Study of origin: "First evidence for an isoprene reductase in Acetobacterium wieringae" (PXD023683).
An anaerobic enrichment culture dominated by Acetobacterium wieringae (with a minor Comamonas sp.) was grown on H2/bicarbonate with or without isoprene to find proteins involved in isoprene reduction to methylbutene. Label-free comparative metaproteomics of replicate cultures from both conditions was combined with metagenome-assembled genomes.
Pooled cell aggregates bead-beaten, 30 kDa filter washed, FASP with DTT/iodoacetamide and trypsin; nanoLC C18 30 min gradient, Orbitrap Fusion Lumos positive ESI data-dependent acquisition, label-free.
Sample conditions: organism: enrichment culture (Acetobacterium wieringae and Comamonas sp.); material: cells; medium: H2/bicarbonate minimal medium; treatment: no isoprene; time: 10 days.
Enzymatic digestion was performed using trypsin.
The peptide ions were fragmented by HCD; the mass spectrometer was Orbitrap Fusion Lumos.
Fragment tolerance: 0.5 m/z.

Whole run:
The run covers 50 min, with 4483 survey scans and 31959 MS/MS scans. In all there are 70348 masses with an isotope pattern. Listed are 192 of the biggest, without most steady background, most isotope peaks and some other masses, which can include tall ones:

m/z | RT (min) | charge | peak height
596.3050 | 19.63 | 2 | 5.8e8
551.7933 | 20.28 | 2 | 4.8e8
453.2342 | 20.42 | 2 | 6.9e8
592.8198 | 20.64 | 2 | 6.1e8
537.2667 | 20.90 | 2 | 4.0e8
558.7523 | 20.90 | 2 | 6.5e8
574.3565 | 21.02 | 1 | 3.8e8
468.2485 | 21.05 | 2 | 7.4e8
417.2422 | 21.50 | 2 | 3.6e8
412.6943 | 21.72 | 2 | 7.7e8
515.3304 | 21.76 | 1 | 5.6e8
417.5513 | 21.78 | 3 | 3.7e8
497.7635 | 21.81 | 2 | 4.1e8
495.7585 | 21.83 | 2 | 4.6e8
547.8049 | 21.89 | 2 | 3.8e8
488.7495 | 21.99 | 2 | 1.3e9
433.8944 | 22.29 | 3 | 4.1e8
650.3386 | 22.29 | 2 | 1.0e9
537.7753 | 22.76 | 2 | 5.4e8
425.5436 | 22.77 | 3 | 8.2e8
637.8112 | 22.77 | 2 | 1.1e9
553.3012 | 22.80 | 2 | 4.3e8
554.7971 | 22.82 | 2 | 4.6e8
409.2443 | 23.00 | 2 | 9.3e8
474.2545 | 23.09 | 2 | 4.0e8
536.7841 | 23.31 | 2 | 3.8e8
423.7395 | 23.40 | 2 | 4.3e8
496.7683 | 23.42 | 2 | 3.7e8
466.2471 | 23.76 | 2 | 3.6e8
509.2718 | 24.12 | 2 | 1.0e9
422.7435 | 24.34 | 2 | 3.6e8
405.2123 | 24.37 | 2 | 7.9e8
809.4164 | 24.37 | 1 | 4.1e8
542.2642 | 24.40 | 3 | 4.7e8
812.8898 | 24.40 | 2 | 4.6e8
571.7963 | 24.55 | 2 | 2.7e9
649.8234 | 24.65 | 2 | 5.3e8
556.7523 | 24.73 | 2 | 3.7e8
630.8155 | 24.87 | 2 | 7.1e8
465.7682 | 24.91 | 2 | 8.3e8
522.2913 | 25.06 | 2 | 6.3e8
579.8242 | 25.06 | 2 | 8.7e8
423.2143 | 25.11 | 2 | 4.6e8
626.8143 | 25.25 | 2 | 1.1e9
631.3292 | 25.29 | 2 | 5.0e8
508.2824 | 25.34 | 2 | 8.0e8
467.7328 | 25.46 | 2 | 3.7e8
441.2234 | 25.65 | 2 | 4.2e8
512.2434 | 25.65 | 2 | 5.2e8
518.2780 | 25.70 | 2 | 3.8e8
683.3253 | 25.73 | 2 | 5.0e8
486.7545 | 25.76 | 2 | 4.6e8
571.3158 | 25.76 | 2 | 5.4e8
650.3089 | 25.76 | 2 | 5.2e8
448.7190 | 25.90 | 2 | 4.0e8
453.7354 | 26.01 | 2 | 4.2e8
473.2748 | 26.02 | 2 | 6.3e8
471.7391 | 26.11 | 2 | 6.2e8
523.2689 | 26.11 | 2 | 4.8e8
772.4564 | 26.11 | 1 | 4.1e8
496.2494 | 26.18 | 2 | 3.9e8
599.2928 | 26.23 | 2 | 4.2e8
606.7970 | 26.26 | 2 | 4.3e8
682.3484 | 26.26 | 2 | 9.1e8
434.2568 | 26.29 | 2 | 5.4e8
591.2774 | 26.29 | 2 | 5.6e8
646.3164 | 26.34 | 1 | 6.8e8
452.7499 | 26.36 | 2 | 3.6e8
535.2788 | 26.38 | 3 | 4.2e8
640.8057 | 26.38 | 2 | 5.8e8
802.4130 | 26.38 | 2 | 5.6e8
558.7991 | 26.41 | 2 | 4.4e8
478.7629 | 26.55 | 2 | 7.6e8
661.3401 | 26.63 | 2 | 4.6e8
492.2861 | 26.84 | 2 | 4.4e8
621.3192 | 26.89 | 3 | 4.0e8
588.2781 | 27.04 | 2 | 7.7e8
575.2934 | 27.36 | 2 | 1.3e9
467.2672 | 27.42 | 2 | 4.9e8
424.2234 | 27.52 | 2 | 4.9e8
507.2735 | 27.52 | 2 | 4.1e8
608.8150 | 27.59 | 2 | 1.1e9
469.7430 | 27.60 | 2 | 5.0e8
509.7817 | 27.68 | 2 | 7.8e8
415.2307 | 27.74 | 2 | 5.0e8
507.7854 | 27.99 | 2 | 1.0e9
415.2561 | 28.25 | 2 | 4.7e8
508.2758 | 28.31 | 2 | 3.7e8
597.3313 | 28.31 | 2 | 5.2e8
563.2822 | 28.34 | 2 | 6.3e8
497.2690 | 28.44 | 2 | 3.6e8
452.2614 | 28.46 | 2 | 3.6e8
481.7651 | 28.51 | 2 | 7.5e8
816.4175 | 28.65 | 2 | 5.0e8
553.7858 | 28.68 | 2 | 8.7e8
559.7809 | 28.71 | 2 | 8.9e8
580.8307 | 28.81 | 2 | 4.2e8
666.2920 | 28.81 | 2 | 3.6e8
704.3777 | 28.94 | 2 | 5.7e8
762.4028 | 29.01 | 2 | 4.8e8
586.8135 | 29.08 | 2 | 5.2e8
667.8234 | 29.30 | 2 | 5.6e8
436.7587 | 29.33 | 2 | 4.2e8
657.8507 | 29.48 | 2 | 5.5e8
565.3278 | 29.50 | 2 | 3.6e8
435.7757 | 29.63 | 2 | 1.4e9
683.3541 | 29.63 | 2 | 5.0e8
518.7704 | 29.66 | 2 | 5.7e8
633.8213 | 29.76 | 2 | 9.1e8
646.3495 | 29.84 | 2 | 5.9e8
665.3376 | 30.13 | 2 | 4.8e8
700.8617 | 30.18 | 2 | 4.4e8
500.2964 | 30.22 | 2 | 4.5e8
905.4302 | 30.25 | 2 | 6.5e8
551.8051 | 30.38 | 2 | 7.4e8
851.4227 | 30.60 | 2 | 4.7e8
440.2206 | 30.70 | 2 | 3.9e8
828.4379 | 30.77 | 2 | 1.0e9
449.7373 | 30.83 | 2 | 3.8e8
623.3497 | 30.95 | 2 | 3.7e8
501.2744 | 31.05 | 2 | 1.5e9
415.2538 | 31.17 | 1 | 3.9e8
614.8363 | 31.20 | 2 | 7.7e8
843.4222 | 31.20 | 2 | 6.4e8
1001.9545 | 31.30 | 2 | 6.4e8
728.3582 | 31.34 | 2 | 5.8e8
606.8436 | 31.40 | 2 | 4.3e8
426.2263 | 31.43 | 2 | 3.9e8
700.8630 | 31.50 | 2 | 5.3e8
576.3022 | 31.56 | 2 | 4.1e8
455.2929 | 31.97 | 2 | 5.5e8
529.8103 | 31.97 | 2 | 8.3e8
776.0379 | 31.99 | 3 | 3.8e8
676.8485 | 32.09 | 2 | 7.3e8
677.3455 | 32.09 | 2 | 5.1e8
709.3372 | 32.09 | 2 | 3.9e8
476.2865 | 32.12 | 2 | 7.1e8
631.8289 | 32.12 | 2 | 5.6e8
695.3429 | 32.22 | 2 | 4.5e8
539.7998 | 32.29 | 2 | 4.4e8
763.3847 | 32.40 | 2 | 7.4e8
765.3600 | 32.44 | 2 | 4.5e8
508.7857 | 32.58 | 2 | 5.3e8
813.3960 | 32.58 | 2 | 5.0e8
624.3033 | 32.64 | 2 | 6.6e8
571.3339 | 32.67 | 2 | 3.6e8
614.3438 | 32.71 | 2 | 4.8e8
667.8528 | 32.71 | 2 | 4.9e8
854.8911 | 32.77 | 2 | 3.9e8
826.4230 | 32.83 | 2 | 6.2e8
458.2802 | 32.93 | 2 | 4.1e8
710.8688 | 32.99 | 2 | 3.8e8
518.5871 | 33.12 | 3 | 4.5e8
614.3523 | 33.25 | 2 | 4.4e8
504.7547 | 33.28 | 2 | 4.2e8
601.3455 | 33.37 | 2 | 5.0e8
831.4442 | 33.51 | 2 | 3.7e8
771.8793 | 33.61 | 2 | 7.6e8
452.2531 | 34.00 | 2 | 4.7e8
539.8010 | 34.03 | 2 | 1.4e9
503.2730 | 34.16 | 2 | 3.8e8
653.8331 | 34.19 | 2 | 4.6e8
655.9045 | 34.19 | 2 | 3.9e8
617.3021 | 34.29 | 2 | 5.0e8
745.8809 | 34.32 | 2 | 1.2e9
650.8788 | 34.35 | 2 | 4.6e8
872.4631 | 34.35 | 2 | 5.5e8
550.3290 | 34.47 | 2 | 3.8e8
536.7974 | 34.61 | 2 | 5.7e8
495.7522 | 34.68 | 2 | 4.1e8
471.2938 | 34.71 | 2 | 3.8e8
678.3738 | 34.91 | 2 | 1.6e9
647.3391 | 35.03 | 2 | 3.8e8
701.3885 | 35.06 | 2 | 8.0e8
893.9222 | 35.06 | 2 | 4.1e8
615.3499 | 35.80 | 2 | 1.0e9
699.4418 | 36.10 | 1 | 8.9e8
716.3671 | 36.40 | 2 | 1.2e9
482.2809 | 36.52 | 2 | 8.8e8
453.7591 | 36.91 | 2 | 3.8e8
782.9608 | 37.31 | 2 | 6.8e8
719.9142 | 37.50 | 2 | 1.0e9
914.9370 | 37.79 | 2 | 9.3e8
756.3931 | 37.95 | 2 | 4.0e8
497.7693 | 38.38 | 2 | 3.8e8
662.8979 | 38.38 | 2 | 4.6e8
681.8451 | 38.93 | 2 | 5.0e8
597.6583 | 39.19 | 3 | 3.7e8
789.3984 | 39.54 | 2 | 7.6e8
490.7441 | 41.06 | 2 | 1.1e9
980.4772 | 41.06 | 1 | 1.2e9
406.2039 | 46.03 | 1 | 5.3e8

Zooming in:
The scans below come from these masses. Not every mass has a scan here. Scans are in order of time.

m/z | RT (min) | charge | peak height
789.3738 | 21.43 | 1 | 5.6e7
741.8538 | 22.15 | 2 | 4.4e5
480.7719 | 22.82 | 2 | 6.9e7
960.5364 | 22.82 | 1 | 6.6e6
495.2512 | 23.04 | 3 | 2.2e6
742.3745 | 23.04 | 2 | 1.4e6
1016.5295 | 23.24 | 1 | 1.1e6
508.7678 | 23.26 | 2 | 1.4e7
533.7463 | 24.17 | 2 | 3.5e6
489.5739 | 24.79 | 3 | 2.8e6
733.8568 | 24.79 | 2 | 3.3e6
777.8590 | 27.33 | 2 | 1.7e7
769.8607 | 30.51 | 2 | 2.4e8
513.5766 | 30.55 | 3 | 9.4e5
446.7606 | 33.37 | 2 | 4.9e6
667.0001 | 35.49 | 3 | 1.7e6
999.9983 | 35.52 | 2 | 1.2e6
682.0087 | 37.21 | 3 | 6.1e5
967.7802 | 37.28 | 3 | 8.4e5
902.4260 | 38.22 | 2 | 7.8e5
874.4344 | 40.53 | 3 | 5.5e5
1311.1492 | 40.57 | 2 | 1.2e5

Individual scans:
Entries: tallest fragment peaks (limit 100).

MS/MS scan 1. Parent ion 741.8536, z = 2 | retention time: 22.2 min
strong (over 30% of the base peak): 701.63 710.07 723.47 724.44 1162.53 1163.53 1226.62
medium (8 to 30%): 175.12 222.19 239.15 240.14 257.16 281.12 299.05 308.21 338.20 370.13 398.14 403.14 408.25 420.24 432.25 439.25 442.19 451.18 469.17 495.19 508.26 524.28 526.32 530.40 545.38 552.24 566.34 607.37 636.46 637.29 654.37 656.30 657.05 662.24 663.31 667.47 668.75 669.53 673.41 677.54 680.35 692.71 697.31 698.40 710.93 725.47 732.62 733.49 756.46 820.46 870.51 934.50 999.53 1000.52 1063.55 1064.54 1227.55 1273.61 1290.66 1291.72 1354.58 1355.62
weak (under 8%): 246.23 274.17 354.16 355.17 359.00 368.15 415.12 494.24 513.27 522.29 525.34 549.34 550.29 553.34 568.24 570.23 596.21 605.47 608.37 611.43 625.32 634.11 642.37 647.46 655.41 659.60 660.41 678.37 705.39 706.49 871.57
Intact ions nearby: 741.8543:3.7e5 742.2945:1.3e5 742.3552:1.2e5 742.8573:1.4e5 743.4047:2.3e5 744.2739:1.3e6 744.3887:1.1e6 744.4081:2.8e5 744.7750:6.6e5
Peak annotations: 175.12 = y_1 +R, 432.25 = y_3 +QE, 545.38 = y_4 +L, 673.41 = y_5 +Q, 820.46 = y_6 +M(+15.99), 934.50 = y_7 +N, 1063.55 = y_8 +E, 1226.62 = y_9 +Y, 1354.58 = y_10 +Q, 257.16 = b_2 +KQ, 420.24 = b_3 +Y, 549.34 = b_4 +E, 415.12 = y_3-NH3, 239.15 = b_2-H2O, 240.14 = b_2-NH3, 403.14 = b_3-NH3, 1162.53 = b_9-NH3, 1290.66 = b_10-H2O, 1064.54 = y_8 M+1, 1163.53 = b_9-NH3 M+1, 1227.55 = y_9 M+1, 1291.72 = b_10-H2O M+1, 1355.62 = y_10 M+1
ID: KQYENM(+15.99)QLQER
Reliability: 0.99

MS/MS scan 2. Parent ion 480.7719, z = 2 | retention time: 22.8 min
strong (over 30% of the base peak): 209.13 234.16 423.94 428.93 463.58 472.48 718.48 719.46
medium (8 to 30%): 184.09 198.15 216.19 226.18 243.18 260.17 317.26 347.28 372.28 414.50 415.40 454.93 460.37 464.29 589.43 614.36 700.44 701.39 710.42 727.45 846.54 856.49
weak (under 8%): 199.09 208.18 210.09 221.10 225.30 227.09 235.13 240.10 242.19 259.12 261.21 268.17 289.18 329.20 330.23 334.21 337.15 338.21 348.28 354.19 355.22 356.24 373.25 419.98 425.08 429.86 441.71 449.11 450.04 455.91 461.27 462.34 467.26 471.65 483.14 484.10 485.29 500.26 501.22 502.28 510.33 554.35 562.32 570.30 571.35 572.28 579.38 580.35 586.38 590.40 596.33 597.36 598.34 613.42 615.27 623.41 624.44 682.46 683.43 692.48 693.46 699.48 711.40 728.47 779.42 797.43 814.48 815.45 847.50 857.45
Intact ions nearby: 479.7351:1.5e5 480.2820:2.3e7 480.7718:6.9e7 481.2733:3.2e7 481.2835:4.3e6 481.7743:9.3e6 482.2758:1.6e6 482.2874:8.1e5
Peak annotations: 234.16 = y_2 +SK, 347.28 = y_3 +L, 460.37 = y_4 +I, 589.43 = y_5 +E, 718.48 = y_6 +E, 846.54 = y_7 +K, 423.94 = y_7++, 243.18 = b_2 +NK, 372.28 = b_3 +E, 501.22 = b_4 +E, 614.36 = b_5 +I, 727.45 = b_6 +L, 814.48 = b_7 +S, 216.19 = y_2-H2O, 571.35 = y_5-H2O, 700.44 = y_6-H2O, 226.18 = b_2-NH3, 354.19 = b_3-H2O, 355.22 = b_3-NH3, 596.33 = b_5-H2O, 597.36 = b_5-NH3, 710.42 = b_6-NH3, 797.43 = b_7-NH3, 373.25 = b_3 M+1, 461.27 = y_4 M+1, 502.28 = b_4 M+1, 590.40 = y_5 M+1, 615.27 = b_5 M+1, 711.40 = b_6-NH3 M+1, 719.46 = y_6 M+1, 815.45 = b_7 M+1, 847.50 = y_7 M+1
ID: NKEEILSK
Reliability: 0.99

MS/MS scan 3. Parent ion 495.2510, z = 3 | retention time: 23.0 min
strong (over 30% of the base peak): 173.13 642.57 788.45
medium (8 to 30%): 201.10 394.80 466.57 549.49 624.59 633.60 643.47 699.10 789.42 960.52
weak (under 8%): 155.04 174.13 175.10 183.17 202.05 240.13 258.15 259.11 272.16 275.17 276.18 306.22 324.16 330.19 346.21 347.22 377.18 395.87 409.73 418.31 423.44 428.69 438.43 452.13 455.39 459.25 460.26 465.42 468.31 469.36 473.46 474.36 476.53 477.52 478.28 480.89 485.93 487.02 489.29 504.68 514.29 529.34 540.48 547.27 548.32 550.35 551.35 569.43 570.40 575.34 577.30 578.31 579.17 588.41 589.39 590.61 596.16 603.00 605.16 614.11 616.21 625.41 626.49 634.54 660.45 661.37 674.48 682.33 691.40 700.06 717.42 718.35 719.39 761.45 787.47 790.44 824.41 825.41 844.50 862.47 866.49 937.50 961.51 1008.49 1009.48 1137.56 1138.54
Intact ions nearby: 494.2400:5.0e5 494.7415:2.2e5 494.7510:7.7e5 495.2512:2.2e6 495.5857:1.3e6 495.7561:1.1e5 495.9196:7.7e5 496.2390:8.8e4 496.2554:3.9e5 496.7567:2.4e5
Peak annotations: 276.18 = y_2 +EK, 418.31 = y_4 +AA, 547.27 = y_5 +E, 788.45 = y_7 +KL, 394.80 = y_7++, 960.52 = y_9 +GD, 480.89 = y_9++, 549.49 = y_10++ +H, 642.57 = y_12++ +GE, 699.10 = y_13++ +L, 466.57 = y_13+++, 201.10 = b_2 +SL, 824.41 = b_8, 937.50 = b_9 +L, 469.36 = b_9++, 1137.56 = b_11 +EA, 569.43 = b_11++, 633.60 = y_12-H2O++, 240.13 = b_3-H2O, 173.13 = a_2, 548.32 = y_5 M+1, 789.42 = y_7 M+1, 825.41 = b_8 M+1, 961.51 = y_9 M+1, 1138.54 = b_11 M+1
ID: SLGEHGDKLEAAEK
Reliability: 0.99

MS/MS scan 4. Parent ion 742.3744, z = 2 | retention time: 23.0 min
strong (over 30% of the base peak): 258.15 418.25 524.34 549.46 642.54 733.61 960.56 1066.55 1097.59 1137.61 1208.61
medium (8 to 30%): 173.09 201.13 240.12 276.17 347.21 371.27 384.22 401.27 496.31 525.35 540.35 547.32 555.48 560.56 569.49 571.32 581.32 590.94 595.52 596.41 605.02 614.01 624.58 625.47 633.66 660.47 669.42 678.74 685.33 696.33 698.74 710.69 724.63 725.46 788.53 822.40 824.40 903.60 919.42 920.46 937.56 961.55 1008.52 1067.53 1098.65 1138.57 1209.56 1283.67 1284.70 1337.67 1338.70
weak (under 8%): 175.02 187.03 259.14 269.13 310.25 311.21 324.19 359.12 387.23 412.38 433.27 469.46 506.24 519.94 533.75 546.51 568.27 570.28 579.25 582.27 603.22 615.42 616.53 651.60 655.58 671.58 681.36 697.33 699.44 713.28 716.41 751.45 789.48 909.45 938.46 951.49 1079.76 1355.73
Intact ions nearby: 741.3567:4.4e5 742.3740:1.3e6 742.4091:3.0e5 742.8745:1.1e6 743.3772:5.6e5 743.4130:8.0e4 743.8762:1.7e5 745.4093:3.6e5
Same neutral mass as scan 3, in a different charge state and at about the same time. Shared peaks include that scan's b_11++, y_2, y_4, y_5, y_7, y_9, y_10++ and y_12++.
Peak annotations: 276.17 = y_2 +EK, 347.21 = y_3 +A, 418.25 = y_4 +A, 547.32 = y_5 +E, 660.47 = y_6 +L, 788.53 = y_7 +K, 903.60 = y_8 +D, 960.56 = y_9 +G, 1097.59 = y_10 +H, 549.46 = y_10++, 614.01 = y_11++ +E, 1283.67 = y_12 +G, 642.54 = y_12++, 201.13 = b_2 +SL, 258.15 = b_3 +G, 387.23 = b_4 +E, 524.34 = b_5 +H, 581.32 = b_6 +G, 696.33 = b_7 +D, 824.40 = b_8 +K, 937.56 = b_9 +L, 1066.55 = b_10 +E, 1137.61 = b_11 +A, 569.49 = b_11++, 1208.61 = b_12 +A, 1337.67 = b_13 +E, 669.42 = b_13++, 401.27 = y_4-NH3, 240.12 = b_3-H2O, 506.24 = b_5-H2O, 919.42 = b_9-H2O, 173.09 = a_2, 496.31 = a_5, 605.02 = b_12++ or y_11-H2O++, 733.61 = precursor-H2O++, 582.27 = b_6 M+1, 697.33 = b_7 M+1, 789.48 = y_7 M+1, 938.46 = b_9 M+1, 961.55 = y_9 M+1, 1067.53 = b_10 M+1, 1098.65 = y_10 M+1, 1138.57 = b_11 M+1, 1284.70 = y_12 M+1, 1338.70 = b_13 M+1
ID: SLGEHGDKLEAAEK
Reliability: 0.99

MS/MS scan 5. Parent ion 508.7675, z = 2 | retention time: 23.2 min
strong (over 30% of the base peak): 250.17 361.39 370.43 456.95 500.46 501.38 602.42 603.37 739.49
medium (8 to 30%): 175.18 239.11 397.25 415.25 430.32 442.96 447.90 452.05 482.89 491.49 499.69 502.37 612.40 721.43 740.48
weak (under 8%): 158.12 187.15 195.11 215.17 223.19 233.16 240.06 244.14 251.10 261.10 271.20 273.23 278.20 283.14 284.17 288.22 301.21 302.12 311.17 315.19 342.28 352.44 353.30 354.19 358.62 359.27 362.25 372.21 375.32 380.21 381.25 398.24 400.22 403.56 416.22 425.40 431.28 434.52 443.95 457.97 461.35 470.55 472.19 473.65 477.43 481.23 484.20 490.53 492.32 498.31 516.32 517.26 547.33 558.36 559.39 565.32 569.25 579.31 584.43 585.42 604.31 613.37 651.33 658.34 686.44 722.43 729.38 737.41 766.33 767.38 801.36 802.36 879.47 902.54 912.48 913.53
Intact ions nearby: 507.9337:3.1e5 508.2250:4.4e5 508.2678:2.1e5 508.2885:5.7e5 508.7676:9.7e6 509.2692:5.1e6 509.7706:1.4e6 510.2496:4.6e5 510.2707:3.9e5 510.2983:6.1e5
Peak annotations: 175.18 = y_1 +R, 359.27 = y_3 +AL, 430.32 = y_4 +A, 501.38 = y_5 +A, 602.42 = y_6 +T, 739.49 = y_7 +H, 370.43 = y_7++, 902.54 = y_8 +Y, 452.05 = y_8++, 278.20 = b_2 +NY, 415.25 = b_3 +H, 516.32 = b_4 +T, 658.34 = b_6 +AA, 729.38 = b_7 +A, 271.20 = y_2-NH3, 584.43 = y_6-H2O, 721.43 = y_7-H2O, 361.39 = y_7-H2O++, 442.96 = y_8-H2O++, 261.10 = b_2-NH3, 397.25 = b_3-H2O, 498.31 = b_4-H2O, 250.17 = a_2, 499.69 = precursor-H2O++, 416.22 = b_3 M+1, 431.28 = y_4 M+1, 502.37 = y_5 M+1, 517.26 = b_4 M+1, 603.37 = y_6 M+1, 740.48 = y_7 M+1
ID: NYHTAAALR
Reliability: 0.99

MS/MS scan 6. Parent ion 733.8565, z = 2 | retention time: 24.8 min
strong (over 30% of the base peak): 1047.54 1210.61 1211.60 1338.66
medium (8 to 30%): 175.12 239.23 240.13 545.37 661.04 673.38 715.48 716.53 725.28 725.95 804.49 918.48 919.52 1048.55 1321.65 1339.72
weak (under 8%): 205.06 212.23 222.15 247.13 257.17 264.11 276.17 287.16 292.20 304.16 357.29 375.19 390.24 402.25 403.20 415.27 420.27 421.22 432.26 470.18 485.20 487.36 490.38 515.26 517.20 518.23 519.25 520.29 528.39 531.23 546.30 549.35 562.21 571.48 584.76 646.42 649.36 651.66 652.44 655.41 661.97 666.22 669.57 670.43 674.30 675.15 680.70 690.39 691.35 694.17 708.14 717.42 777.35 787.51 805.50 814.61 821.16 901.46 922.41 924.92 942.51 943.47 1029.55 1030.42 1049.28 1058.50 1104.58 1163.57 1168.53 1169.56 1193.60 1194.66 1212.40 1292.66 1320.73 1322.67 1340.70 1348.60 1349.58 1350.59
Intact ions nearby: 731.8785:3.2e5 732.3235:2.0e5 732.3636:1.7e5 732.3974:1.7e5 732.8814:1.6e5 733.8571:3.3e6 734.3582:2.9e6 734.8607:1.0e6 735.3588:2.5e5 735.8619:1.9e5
Against scan 1, this peptide measures about 15.99 Da lighter. The peaks in common include scan 1's b_2, b_3, b_4, y_1, y_3, y_4 and y_5. Moved by the same mass: that scan's y_6 to 804.49, y_7 to 918.48, y_8 to 1047.54, y_9 to 1210.61, y_10 to 1338.66.
Peak annotations: 175.12 = y_1 +R, 304.16 = y_2 +E, 432.26 = y_3 +Q, 545.37 = y_4 +L, 673.38 = y_5 +Q, 804.49 = y_6 +M, 918.48 = y_7 +N, 1047.54 = y_8 +E, 1210.61 = y_9 +Y, 1338.66 = y_10 +Q, 257.17 = b_2 +KQ, 420.27 = b_3 +Y, 549.35 = b_4 +E, 922.41 = b_7 +NMQ, 1163.57 = b_9 +LQ, 1292.66 = b_10 +E, 415.27 = y_3-NH3, 528.39 = y_4-NH3, 655.41 = y_5-H2O, 787.51 = y_6-NH3, 901.46 = y_7-NH3, 1029.55 = y_8-H2O, 1030.42 = y_8-NH3, 1193.60 = y_9-NH3, 1320.73 = y_10-H2O, 1321.65 = y_10-NH3, 661.04 = y_10-H2O++, 239.23 = b_2-H2O, 240.13 = b_2-NH3, 402.25 = b_3-H2O, 403.20 = b_3-NH3, 531.23 = b_4-H2O, 646.42 = b_5-NH3, 777.35 = b_6-NH3, 546.30 = y_4 M+1, 674.30 = y_5 M+1, 805.50 = y_6 M+1, 919.52 = y_7 M+1, 1048.55 = y_8 M+1, 1194.66 = y_9-NH3 M+1, 1211.60 = y_9 M+1, 1322.67 = y_10-NH3 M+1, 1339.72 = y_10 M+1
ID: KQYENMQLQER
Reliability: 0.99

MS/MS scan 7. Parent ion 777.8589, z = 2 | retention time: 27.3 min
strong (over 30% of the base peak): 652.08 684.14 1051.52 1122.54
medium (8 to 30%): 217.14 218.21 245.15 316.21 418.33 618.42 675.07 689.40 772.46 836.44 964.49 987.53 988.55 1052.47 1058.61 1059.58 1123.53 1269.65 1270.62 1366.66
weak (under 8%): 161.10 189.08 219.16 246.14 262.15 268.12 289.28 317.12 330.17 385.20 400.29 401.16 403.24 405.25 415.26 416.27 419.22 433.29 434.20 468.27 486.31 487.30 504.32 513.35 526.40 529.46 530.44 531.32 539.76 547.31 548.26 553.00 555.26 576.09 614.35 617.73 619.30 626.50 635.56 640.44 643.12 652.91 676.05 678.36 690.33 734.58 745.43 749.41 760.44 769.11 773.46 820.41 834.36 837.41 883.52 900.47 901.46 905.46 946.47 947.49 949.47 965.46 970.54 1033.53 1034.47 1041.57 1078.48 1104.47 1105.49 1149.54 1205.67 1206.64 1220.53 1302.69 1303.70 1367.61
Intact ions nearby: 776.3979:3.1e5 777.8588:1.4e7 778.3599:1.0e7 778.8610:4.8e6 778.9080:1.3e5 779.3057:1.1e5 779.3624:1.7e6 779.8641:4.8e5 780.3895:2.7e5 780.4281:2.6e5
Peak annotations: 218.21 = y_2 +AK, 289.28 = y_3 +A, 418.33 = y_4 +E, 547.31 = y_5 +E, 618.42 = y_6 +A, 689.40 = y_7 +A, 836.44 = y_8 +M(+15.99), 964.49 = y_9 +Q, 1051.52 = y_10 +S, 1122.54 = y_11 +A, 1269.65 = y_12 +F, 1366.66 = y_13 +P, 684.14 = y_13++, 189.08 = b_2 +ST, 433.29 = b_4 +PF, 504.32 = b_5 +A, 400.29 = y_4-H2O, 401.16 = y_4-NH3, 946.47 = y_9-H2O, 947.49 = y_9-NH3, 1033.53 = y_10-H2O, 1104.47 = y_11-H2O, 1105.49 = y_11-NH3, 675.07 = y_13-H2O++, 268.12 = b_3-H2O, 415.26 = b_4-H2O, 486.31 = b_5-H2O, 161.10 = a_2, 419.22 = y_4 M+1, 548.26 = y_5 M+1, 619.30 = y_6 M+1, 690.33 = y_7 M+1, 837.41 = y_8 M+1, 965.46 = y_9 M+1, 1052.47 = y_10 M+1, 1123.53 = y_11 M+1, 1270.62 = y_12 M+1, 1367.61 = y_13 M+1
ID: STPFASQM(+15.99)AAEEAAK
Reliability: 0.99

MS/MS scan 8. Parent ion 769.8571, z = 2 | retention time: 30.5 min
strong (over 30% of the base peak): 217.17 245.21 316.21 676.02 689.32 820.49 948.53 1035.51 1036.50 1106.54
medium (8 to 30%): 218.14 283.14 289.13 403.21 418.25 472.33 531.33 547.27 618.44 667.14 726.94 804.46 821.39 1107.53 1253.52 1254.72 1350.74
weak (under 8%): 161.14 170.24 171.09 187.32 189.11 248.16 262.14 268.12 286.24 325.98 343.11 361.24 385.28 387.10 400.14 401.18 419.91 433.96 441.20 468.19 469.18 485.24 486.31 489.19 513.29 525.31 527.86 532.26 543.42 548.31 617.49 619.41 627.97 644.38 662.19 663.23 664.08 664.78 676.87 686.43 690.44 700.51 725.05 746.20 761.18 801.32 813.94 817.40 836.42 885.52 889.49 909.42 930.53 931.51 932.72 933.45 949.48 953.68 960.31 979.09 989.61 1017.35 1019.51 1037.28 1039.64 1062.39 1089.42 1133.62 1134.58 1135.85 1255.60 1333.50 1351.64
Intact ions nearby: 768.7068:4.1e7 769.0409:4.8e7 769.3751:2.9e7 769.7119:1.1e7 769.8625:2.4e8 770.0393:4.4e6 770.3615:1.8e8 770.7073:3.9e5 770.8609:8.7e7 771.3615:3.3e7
Relative to scan 7, this peptide measures about 16.00 Da lighter. Shared peaks include that scan's b_2, y_3, y_4, y_5, y_6 and y_7. Shifted by that mass: scan 7's y_8 to 820.49, y_9 to 948.53, y_10 to 1035.51, y_11 to 1106.54, y_12 to 1253.52.
Peak annotations: 289.13 = y_3 +AAK, 418.25 = y_4 +E, 547.27 = y_5 +E, 618.44 = y_6 +A, 689.32 = y_7 +A, 820.49 = y_8 +M, 948.53 = y_9 +Q, 1035.51 = y_10 +S, 1106.54 = y_11 +A, 1253.52 = y_12 +F, 1350.74 = y_13 +P, 676.02 = y_13++, 189.11 = b_2 +ST, 286.24 = b_3 +P, 400.14 = y_4-H2O, 930.53 = y_9-H2O, 931.51 = y_9-NH3, 171.09 = b_2-H2O, 268.12 = b_3-H2O, 486.31 = b_5-H2O, 161.14 = a_2, 548.31 = y_5 M+1, 619.41 = y_6 M+1, 690.44 = y_7 M+1, 821.39 = y_8 M+1, 949.48 = y_9 M+1, 1036.50 = y_10 M+1, 1107.53 = y_11 M+1, 1254.72 = y_12 M+1, 1351.64 = y_13 M+1
ID: STPFASQMAAEEAAK
Reliability: 0.90

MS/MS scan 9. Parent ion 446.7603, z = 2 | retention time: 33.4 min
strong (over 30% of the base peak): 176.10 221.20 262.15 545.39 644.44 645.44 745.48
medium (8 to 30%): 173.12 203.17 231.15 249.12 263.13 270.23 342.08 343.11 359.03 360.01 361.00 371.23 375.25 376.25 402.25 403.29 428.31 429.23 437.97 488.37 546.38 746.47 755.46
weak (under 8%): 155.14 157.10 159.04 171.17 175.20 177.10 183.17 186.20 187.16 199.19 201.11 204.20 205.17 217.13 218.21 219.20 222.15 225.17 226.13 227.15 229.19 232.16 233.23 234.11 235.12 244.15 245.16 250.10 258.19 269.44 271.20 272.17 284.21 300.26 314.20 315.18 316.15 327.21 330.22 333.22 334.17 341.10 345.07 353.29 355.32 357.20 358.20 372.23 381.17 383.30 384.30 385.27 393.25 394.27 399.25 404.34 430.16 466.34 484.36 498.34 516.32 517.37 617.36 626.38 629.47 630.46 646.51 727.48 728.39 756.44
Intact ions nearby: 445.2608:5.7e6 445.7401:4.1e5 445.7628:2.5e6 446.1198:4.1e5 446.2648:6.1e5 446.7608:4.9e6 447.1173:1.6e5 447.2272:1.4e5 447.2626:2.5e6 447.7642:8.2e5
Peak annotations: 262.15 = y_2 +DK, 375.25 = y_3 +I, 488.37 = y_4 +L, 545.39 = y_5 +G, 644.44 = y_6 +V, 745.48 = y_7 +T, 249.12 = b_2 +FT, 746.47 = b_7, 244.15 = y_2-H2O, 357.20 = y_3-H2O, 626.38 = y_6-H2O, 727.48 = y_7-H2O, 231.15 = b_2-H2O, 330.22 = b_3-H2O, 221.20 = a_2, 437.97 = precursor-H2O++, 376.25 = y_3 M+1, 546.38 = y_5 M+1, 645.44 = y_6 M+1
ID: FTVGLIDK
Reliability: 0.99

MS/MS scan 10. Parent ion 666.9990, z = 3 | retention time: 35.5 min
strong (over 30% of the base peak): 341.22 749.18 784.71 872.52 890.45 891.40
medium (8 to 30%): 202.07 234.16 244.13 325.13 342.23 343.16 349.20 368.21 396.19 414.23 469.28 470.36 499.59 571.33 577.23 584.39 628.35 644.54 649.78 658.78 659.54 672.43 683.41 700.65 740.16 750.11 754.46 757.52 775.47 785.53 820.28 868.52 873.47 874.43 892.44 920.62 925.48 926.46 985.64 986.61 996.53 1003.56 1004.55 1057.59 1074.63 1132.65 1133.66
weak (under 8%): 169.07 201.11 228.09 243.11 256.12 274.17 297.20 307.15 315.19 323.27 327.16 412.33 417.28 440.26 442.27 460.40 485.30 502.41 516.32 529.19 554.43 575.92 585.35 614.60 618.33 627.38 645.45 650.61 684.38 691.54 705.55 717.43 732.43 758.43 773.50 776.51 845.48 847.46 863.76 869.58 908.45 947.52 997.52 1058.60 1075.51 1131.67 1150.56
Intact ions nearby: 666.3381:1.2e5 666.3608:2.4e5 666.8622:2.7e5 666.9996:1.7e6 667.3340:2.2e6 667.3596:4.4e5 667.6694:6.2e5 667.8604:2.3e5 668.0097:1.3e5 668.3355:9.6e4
Peak annotations: 244.13 = y_2 +PK, 341.22 = y_3 +P, 412.33 = y_4 +A, 469.28 = y_5 +G, 584.39 = y_6 +D, 683.41 = y_7 +V, 754.46 = y_8 +A, 868.52 = y_9 +N, 925.48 = y_10 +G, 996.53 = y_11 +A, 442.27 = b_3 +(+43.01)-RLE, 571.33 = b_4 +E, 628.35 = b_5 +G, 775.47 = b_6 +F, 890.45 = b_7 +D, 1003.56 = b_8 +I, 1074.63 = b_9 +A, 1131.67 = b_10 +G, 658.78 = b_12++ +NA, 323.27 = y_3-H2O, 908.45 = y_10-NH3, 872.52 = b_7-H2O, 414.23 = a_3, 585.35 = y_6 M+1, 684.38 = y_7 M+1, 776.51 = b_6 M+1, 869.58 = y_9 M+1, 891.40 = b_7 M+1, 926.46 = y_10 M+1, 997.52 = y_11 M+1, 1004.55 = b_8 M+1, 1075.51 = b_9 M+1
ID: (+43.01)-RLEEGFDIAGNAVDGAPPK
Reliability: 0.85

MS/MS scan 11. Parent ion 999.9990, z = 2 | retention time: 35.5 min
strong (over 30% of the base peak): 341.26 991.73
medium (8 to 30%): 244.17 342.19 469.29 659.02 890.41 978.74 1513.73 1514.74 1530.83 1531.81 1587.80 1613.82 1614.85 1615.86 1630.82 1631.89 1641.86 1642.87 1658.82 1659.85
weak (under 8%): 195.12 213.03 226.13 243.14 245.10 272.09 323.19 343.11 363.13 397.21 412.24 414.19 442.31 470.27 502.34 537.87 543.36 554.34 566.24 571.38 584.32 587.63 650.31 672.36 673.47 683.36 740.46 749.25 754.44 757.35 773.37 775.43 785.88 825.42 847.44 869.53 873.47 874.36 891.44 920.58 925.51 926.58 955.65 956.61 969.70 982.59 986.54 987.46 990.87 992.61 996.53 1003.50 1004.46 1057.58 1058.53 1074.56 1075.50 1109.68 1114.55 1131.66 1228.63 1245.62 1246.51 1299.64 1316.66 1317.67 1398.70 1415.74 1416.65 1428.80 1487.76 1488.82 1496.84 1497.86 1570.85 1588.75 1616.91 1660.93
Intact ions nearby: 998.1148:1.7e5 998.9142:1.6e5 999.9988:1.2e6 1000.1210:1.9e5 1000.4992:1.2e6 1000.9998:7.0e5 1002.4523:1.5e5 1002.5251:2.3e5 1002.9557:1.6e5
Peak annotations: 244.17 = y_2 +PK, 341.26 = y_3 +P, 412.24 = y_4 +A, 469.29 = y_5 +G, 584.32 = y_6 +D, 683.36 = y_7 +V, 754.44 = y_8 +A, 925.51 = y_10 +GN, 996.53 = y_11 +A, 1109.68 = y_12 +I, 442.31 = b_3 +(+43.01)-RLE, 571.38 = b_4 +E, 775.43 = b_6 +GF, 890.41 = b_7 +D, 1003.50 = b_8 +I, 1074.56 = b_9 +A, 1131.66 = b_10 +G, 1245.62 = b_11 +N, 1316.66 = b_12 +A, 659.02 = b_12++, 1415.74 = b_13 +V, 1530.83 = b_14 +D, 1587.80 = b_15 +G, 1658.82 = b_16 +A, 226.13 = y_2-H2O, 323.19 = y_3-H2O, 757.35 = b_6-H2O, 873.47 = b_7-NH3, 986.54 = b_8-NH3, 1057.58 = b_9-NH3, 1114.55 = b_10-NH3, 1228.63 = b_11-NH3, 1299.64 = b_12-NH3, 1398.70 = b_13-NH3, 1513.73 = b_14-NH3, 1570.85 = b_15-NH3, 1641.86 = b_16-NH3, 414.19 = a_3, 1630.82 = a_16, 470.27 = y_5 M+1, 874.36 = b_7-NH3 M+1, 891.44 = b_7 M+1, 926.58 = y_10 M+1, 987.46 = b_8-NH3 M+1, 1004.46 = b_8 M+1, 1075.50 = b_9 M+1, 1246.51 = b_11 M+1, 1317.67 = b_12 M+1, 1416.65 = b_13 M+1, 1514.74 = b_14-NH3 M+1, 1531.81 = b_14 M+1, 1588.75 = b_15 M+1, 1642.87 = b_16-NH3 M+1, 1659.85 = b_16 M+1
ID: (+43.01)-RLEEGFDIAGNAVDGAPPK
Reliability: 0.45

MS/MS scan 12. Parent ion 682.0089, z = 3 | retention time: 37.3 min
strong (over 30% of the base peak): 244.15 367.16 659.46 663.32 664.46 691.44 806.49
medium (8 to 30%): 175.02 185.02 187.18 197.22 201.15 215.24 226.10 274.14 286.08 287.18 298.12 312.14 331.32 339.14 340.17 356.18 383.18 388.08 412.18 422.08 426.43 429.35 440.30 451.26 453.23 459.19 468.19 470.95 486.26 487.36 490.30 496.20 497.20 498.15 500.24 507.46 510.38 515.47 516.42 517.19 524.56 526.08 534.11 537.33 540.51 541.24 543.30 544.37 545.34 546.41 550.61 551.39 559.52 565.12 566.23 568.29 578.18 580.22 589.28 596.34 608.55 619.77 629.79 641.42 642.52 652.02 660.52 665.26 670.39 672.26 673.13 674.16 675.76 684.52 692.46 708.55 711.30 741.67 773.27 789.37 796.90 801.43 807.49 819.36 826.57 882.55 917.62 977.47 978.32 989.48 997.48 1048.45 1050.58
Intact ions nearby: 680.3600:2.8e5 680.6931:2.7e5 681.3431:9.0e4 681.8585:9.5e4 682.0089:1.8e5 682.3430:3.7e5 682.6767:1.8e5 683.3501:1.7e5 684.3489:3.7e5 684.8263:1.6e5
Peak annotations: 244.15 = y_2 +PK, 429.35 = y_4 +GQ, 544.37 = y_5 +D, 691.44 = y_6 +F, 819.36 = y_8 +GA, 524.56 = y_10++ +LD, 663.32 = y_18+++, 670.39 = b_6, 882.55 = b_8 +LV, 997.48 = b_9 +D, 692.46 = y_6 M+1
ID: GAQYLHLVDLDGAFDGQPK
Reliability: 0.99

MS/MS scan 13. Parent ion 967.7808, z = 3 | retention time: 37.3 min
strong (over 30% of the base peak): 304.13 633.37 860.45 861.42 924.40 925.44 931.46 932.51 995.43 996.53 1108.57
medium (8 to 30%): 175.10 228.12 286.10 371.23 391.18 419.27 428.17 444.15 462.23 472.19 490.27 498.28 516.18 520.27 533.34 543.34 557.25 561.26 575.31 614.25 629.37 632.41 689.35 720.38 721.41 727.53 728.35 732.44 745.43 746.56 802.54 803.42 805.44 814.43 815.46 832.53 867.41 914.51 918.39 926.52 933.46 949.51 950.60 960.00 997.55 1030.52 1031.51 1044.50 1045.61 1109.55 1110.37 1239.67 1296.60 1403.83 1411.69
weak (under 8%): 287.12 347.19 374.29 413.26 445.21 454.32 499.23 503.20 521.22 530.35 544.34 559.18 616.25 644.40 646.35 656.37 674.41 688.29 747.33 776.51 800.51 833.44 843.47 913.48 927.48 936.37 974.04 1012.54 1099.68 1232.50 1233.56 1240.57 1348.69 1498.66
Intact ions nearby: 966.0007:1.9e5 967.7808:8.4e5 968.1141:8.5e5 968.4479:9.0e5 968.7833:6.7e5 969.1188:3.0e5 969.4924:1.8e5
Peak annotations: 175.10 = y_1 +R, 304.13 = y_2 +E, 419.27 = y_3 +D, 520.27 = y_4 +T, 633.37 = y_5 +I, 720.38 = y_6 +S, 867.41 = y_7 +M(+15.99), 924.40 = y_8 +G, 995.43 = y_9 +A, 498.28 = y_9++, 1108.57 = y_10 +I, 1239.67 = y_11 +M, 1296.60 = y_12 +G, 1411.69 = y_13 +D, 1498.66 = y_14 +S, 936.37 = y_18++, 228.12 = b_3 +AVG, 490.27 = b_5 +FD, 561.26 = b_6 +A, 632.41 = b_7 +A, 745.43 = b_8 +L, 802.54 = b_9 +G, 931.46 = b_10 +E, 1030.52 = b_11 +V, 1403.83 = b_15, 503.20 = y_4-NH3, 616.25 = y_5-NH3, 472.19 = b_5-H2O, 543.34 = b_6-H2O, 614.25 = b_7-H2O, 913.48 = b_10-H2O, 1012.54 = b_11-H2O, 629.37 = b_14-H2O++, 347.19 = a_4, 462.23 = a_5, 533.34 = a_6, 521.22 = y_4 M+1, 721.41 = y_6 M+1, 925.44 = y_8 M+1, 932.51 = b_10 M+1, 996.53 = y_9 M+1, 1109.55 = y_10 M+1, 1240.57 = y_11 M+1
ID: AVGFDAALGEVSTGQSDGMIAGM(+15.99)SITDER
Reliability: 0.99

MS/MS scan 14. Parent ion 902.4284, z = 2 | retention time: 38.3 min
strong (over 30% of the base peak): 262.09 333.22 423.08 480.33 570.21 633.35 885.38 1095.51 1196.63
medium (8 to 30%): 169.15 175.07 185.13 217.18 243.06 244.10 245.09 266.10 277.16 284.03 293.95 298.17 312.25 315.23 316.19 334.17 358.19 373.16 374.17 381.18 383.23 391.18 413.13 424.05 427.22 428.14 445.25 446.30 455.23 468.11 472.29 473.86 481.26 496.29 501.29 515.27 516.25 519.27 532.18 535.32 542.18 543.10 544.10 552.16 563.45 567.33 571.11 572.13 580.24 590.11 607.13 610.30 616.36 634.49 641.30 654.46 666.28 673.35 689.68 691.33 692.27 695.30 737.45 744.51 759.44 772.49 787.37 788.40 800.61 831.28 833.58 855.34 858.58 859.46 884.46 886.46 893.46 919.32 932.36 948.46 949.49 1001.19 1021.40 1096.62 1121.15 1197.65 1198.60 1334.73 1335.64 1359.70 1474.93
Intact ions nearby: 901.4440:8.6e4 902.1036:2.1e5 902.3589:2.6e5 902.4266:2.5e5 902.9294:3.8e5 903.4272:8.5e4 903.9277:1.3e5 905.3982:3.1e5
Peak annotations: 391.18 = y_3 +MIK, 519.27 = y_4 +Q, 633.35 = y_5 +N, 833.58 = y_7 +TV, 948.46 = y_8 +D, 1095.51 = y_9 +F, 1196.63 = y_10 +T, 1359.70 = y_11 +Y, 217.18 = b_2 +ES, 445.25 = b_4 +LD, 501.29 = y_4-H2O, 616.36 = y_5-NH3, 312.25 = b_3-H2O, 427.22 = b_4-H2O, 691.33 = b_6-H2O, 580.24 = a_5, 893.46 = precursor-H2O++, 634.49 = y_5 M+1, 949.49 = y_8 M+1, 1096.62 = y_9 M+1, 1197.65 = y_10 M+1
ID: ESLDYTFDTVNQMIK
Reliability: 0.99

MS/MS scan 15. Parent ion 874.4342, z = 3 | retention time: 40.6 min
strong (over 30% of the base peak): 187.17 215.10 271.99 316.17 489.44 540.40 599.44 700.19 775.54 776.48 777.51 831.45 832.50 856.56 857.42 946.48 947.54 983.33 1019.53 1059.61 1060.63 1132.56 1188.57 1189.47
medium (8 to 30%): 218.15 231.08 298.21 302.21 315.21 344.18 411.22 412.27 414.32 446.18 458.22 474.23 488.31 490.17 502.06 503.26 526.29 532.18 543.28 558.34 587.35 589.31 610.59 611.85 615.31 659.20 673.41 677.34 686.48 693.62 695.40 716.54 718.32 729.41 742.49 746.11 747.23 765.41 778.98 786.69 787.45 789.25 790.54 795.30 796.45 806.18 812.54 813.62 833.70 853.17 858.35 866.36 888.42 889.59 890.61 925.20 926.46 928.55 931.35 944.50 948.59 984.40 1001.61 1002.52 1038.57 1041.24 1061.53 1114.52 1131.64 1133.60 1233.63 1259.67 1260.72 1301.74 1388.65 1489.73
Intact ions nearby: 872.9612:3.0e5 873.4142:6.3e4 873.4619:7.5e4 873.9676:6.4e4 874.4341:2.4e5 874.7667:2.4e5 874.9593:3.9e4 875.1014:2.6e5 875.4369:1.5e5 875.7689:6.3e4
Peak annotations: 218.15 = y_2 +AK, 489.44 = y_5 +GTI, 716.54 = y_7 +NL, 946.48 = y_9 +DD, 1059.61 = y_10 +L, 1188.57 = y_11 +E, 1259.67 = y_12 +A, 1388.65 = y_13 +E, 1489.73 = y_14 +T, 215.10 = b_2 +TL, 316.17 = b_3 +T, 558.34 = b_5 +IE, 673.41 = b_6 +D, 944.50 = b_9 +TGI, 1132.56 = b_11 +GM, 1233.63 = b_12 +T, 298.21 = b_3-H2O, 411.22 = b_4-H2O, 926.46 = b_9-H2O, 1114.52 = b_11-H2O, 187.17 = a_2, 831.45 = y_8 or b_8, 1001.61 = b_19-H2O++ or b_10, 947.54 = y_9 M+1, 1060.63 = y_10 M+1, 1133.60 = b_11 M+1, 1189.47 = y_11 M+1
ID: TLTIEDTGIGMTEAELDDNLGTIAK
Reliability: 0.99

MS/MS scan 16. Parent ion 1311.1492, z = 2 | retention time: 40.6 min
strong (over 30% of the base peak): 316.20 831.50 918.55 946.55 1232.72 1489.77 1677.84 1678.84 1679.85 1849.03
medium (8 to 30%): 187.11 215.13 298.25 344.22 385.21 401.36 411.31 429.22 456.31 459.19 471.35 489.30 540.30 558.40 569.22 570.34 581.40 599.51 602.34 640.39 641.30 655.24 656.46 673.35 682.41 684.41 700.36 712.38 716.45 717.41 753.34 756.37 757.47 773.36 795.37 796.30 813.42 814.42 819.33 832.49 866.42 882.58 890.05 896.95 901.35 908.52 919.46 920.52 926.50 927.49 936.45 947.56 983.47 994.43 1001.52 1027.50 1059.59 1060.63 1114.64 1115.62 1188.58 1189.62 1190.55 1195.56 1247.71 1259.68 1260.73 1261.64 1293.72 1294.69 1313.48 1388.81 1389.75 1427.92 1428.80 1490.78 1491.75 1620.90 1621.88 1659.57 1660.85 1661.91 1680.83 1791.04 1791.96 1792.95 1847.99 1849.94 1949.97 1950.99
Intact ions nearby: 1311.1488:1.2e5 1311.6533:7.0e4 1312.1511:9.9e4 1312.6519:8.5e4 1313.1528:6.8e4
The same neutral mass as scan 15, in a different charge state and at about the same time. The peaks in common include that scan's y_5, y_7, y_9, y_10, y_11, y_12, y_13 and y_14.
Peak annotations: 489.30 = y_5, 602.34 = y_6 +L, 716.45 = y_7 +N, 831.50 = y_8 +D, 946.55 = y_9 +D, 1059.59 = y_10 +L, 1188.58 = y_11 +E, 1259.68 = y_12 +A, 1388.81 = y_13 +E, 1489.77 = y_14 +T, 1620.90 = y_15 +M, 1677.84 = y_16 +G, 1847.99 = y_18 +GI, 1260.73 = y_24++, 215.13 = b_2 +TL, 316.20 = b_3 +T, 429.22 = b_4 +I, 558.40 = b_5 +E, 673.35 = b_6 +D, 1001.52 = b_10, 471.35 = y_5-H2O, 298.25 = b_3-H2O, 411.31 = b_4-H2O, 540.30 = b_5-H2O, 756.37 = b_7-H2O, 813.42 = b_8-H2O, 926.50 = b_9-H2O, 983.47 = b_10-H2O, 1114.64 = b_11-H2O, 187.11 = a_2, 401.36 = a_4, 832.49 = y_8 M+1, 947.56 = y_9 M+1, 1060.63 = y_10 M+1, 1490.78 = y_14 M+1, 1621.88 = y_15 M+1
ID: TLTIEDTGIGMTEAELDDNLGTIAK
Reliability: 0.99

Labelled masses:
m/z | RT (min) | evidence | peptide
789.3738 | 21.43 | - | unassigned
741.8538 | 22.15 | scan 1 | KQYENM(+15.99)QLQER
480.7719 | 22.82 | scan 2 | NKEEILSK
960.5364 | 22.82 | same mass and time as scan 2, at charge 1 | NKEEILSK
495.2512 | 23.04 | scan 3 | SLGEHGDKLEAAEK
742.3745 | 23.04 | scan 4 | SLGEHGDKLEAAEK
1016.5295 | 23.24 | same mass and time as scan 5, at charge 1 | NYHTAAALR
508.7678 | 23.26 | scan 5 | NYHTAAALR
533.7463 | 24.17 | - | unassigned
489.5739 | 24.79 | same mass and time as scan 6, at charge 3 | KQYENMQLQER
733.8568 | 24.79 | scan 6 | KQYENMQLQER
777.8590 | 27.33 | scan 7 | STPFASQM(+15.99)AAEEAAK
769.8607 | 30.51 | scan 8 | STPFASQMAAEEAAK
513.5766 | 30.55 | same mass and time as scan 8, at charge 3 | STPFASQMAAEEAAK
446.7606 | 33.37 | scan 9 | FTVGLIDK
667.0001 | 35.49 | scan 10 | (+43.01)-RLEEGFDIAGNAVDGAPPK
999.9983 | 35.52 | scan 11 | (+43.01)-RLEEGFDIAGNAVDGAPPK (only a guess)
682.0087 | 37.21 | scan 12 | GAQYLHLVDLDGAFDGQPK
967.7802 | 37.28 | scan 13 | AVGFDAALGEVSTGQSDGMIAGM(+15.99)SITDER
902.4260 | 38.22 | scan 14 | ESLDYTFDTVNQMIK
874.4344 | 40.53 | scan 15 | TLTIEDTGIGMTEAELDDNLGTIAK
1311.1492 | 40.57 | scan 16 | TLTIEDTGIGMTEAELDDNLGTIAK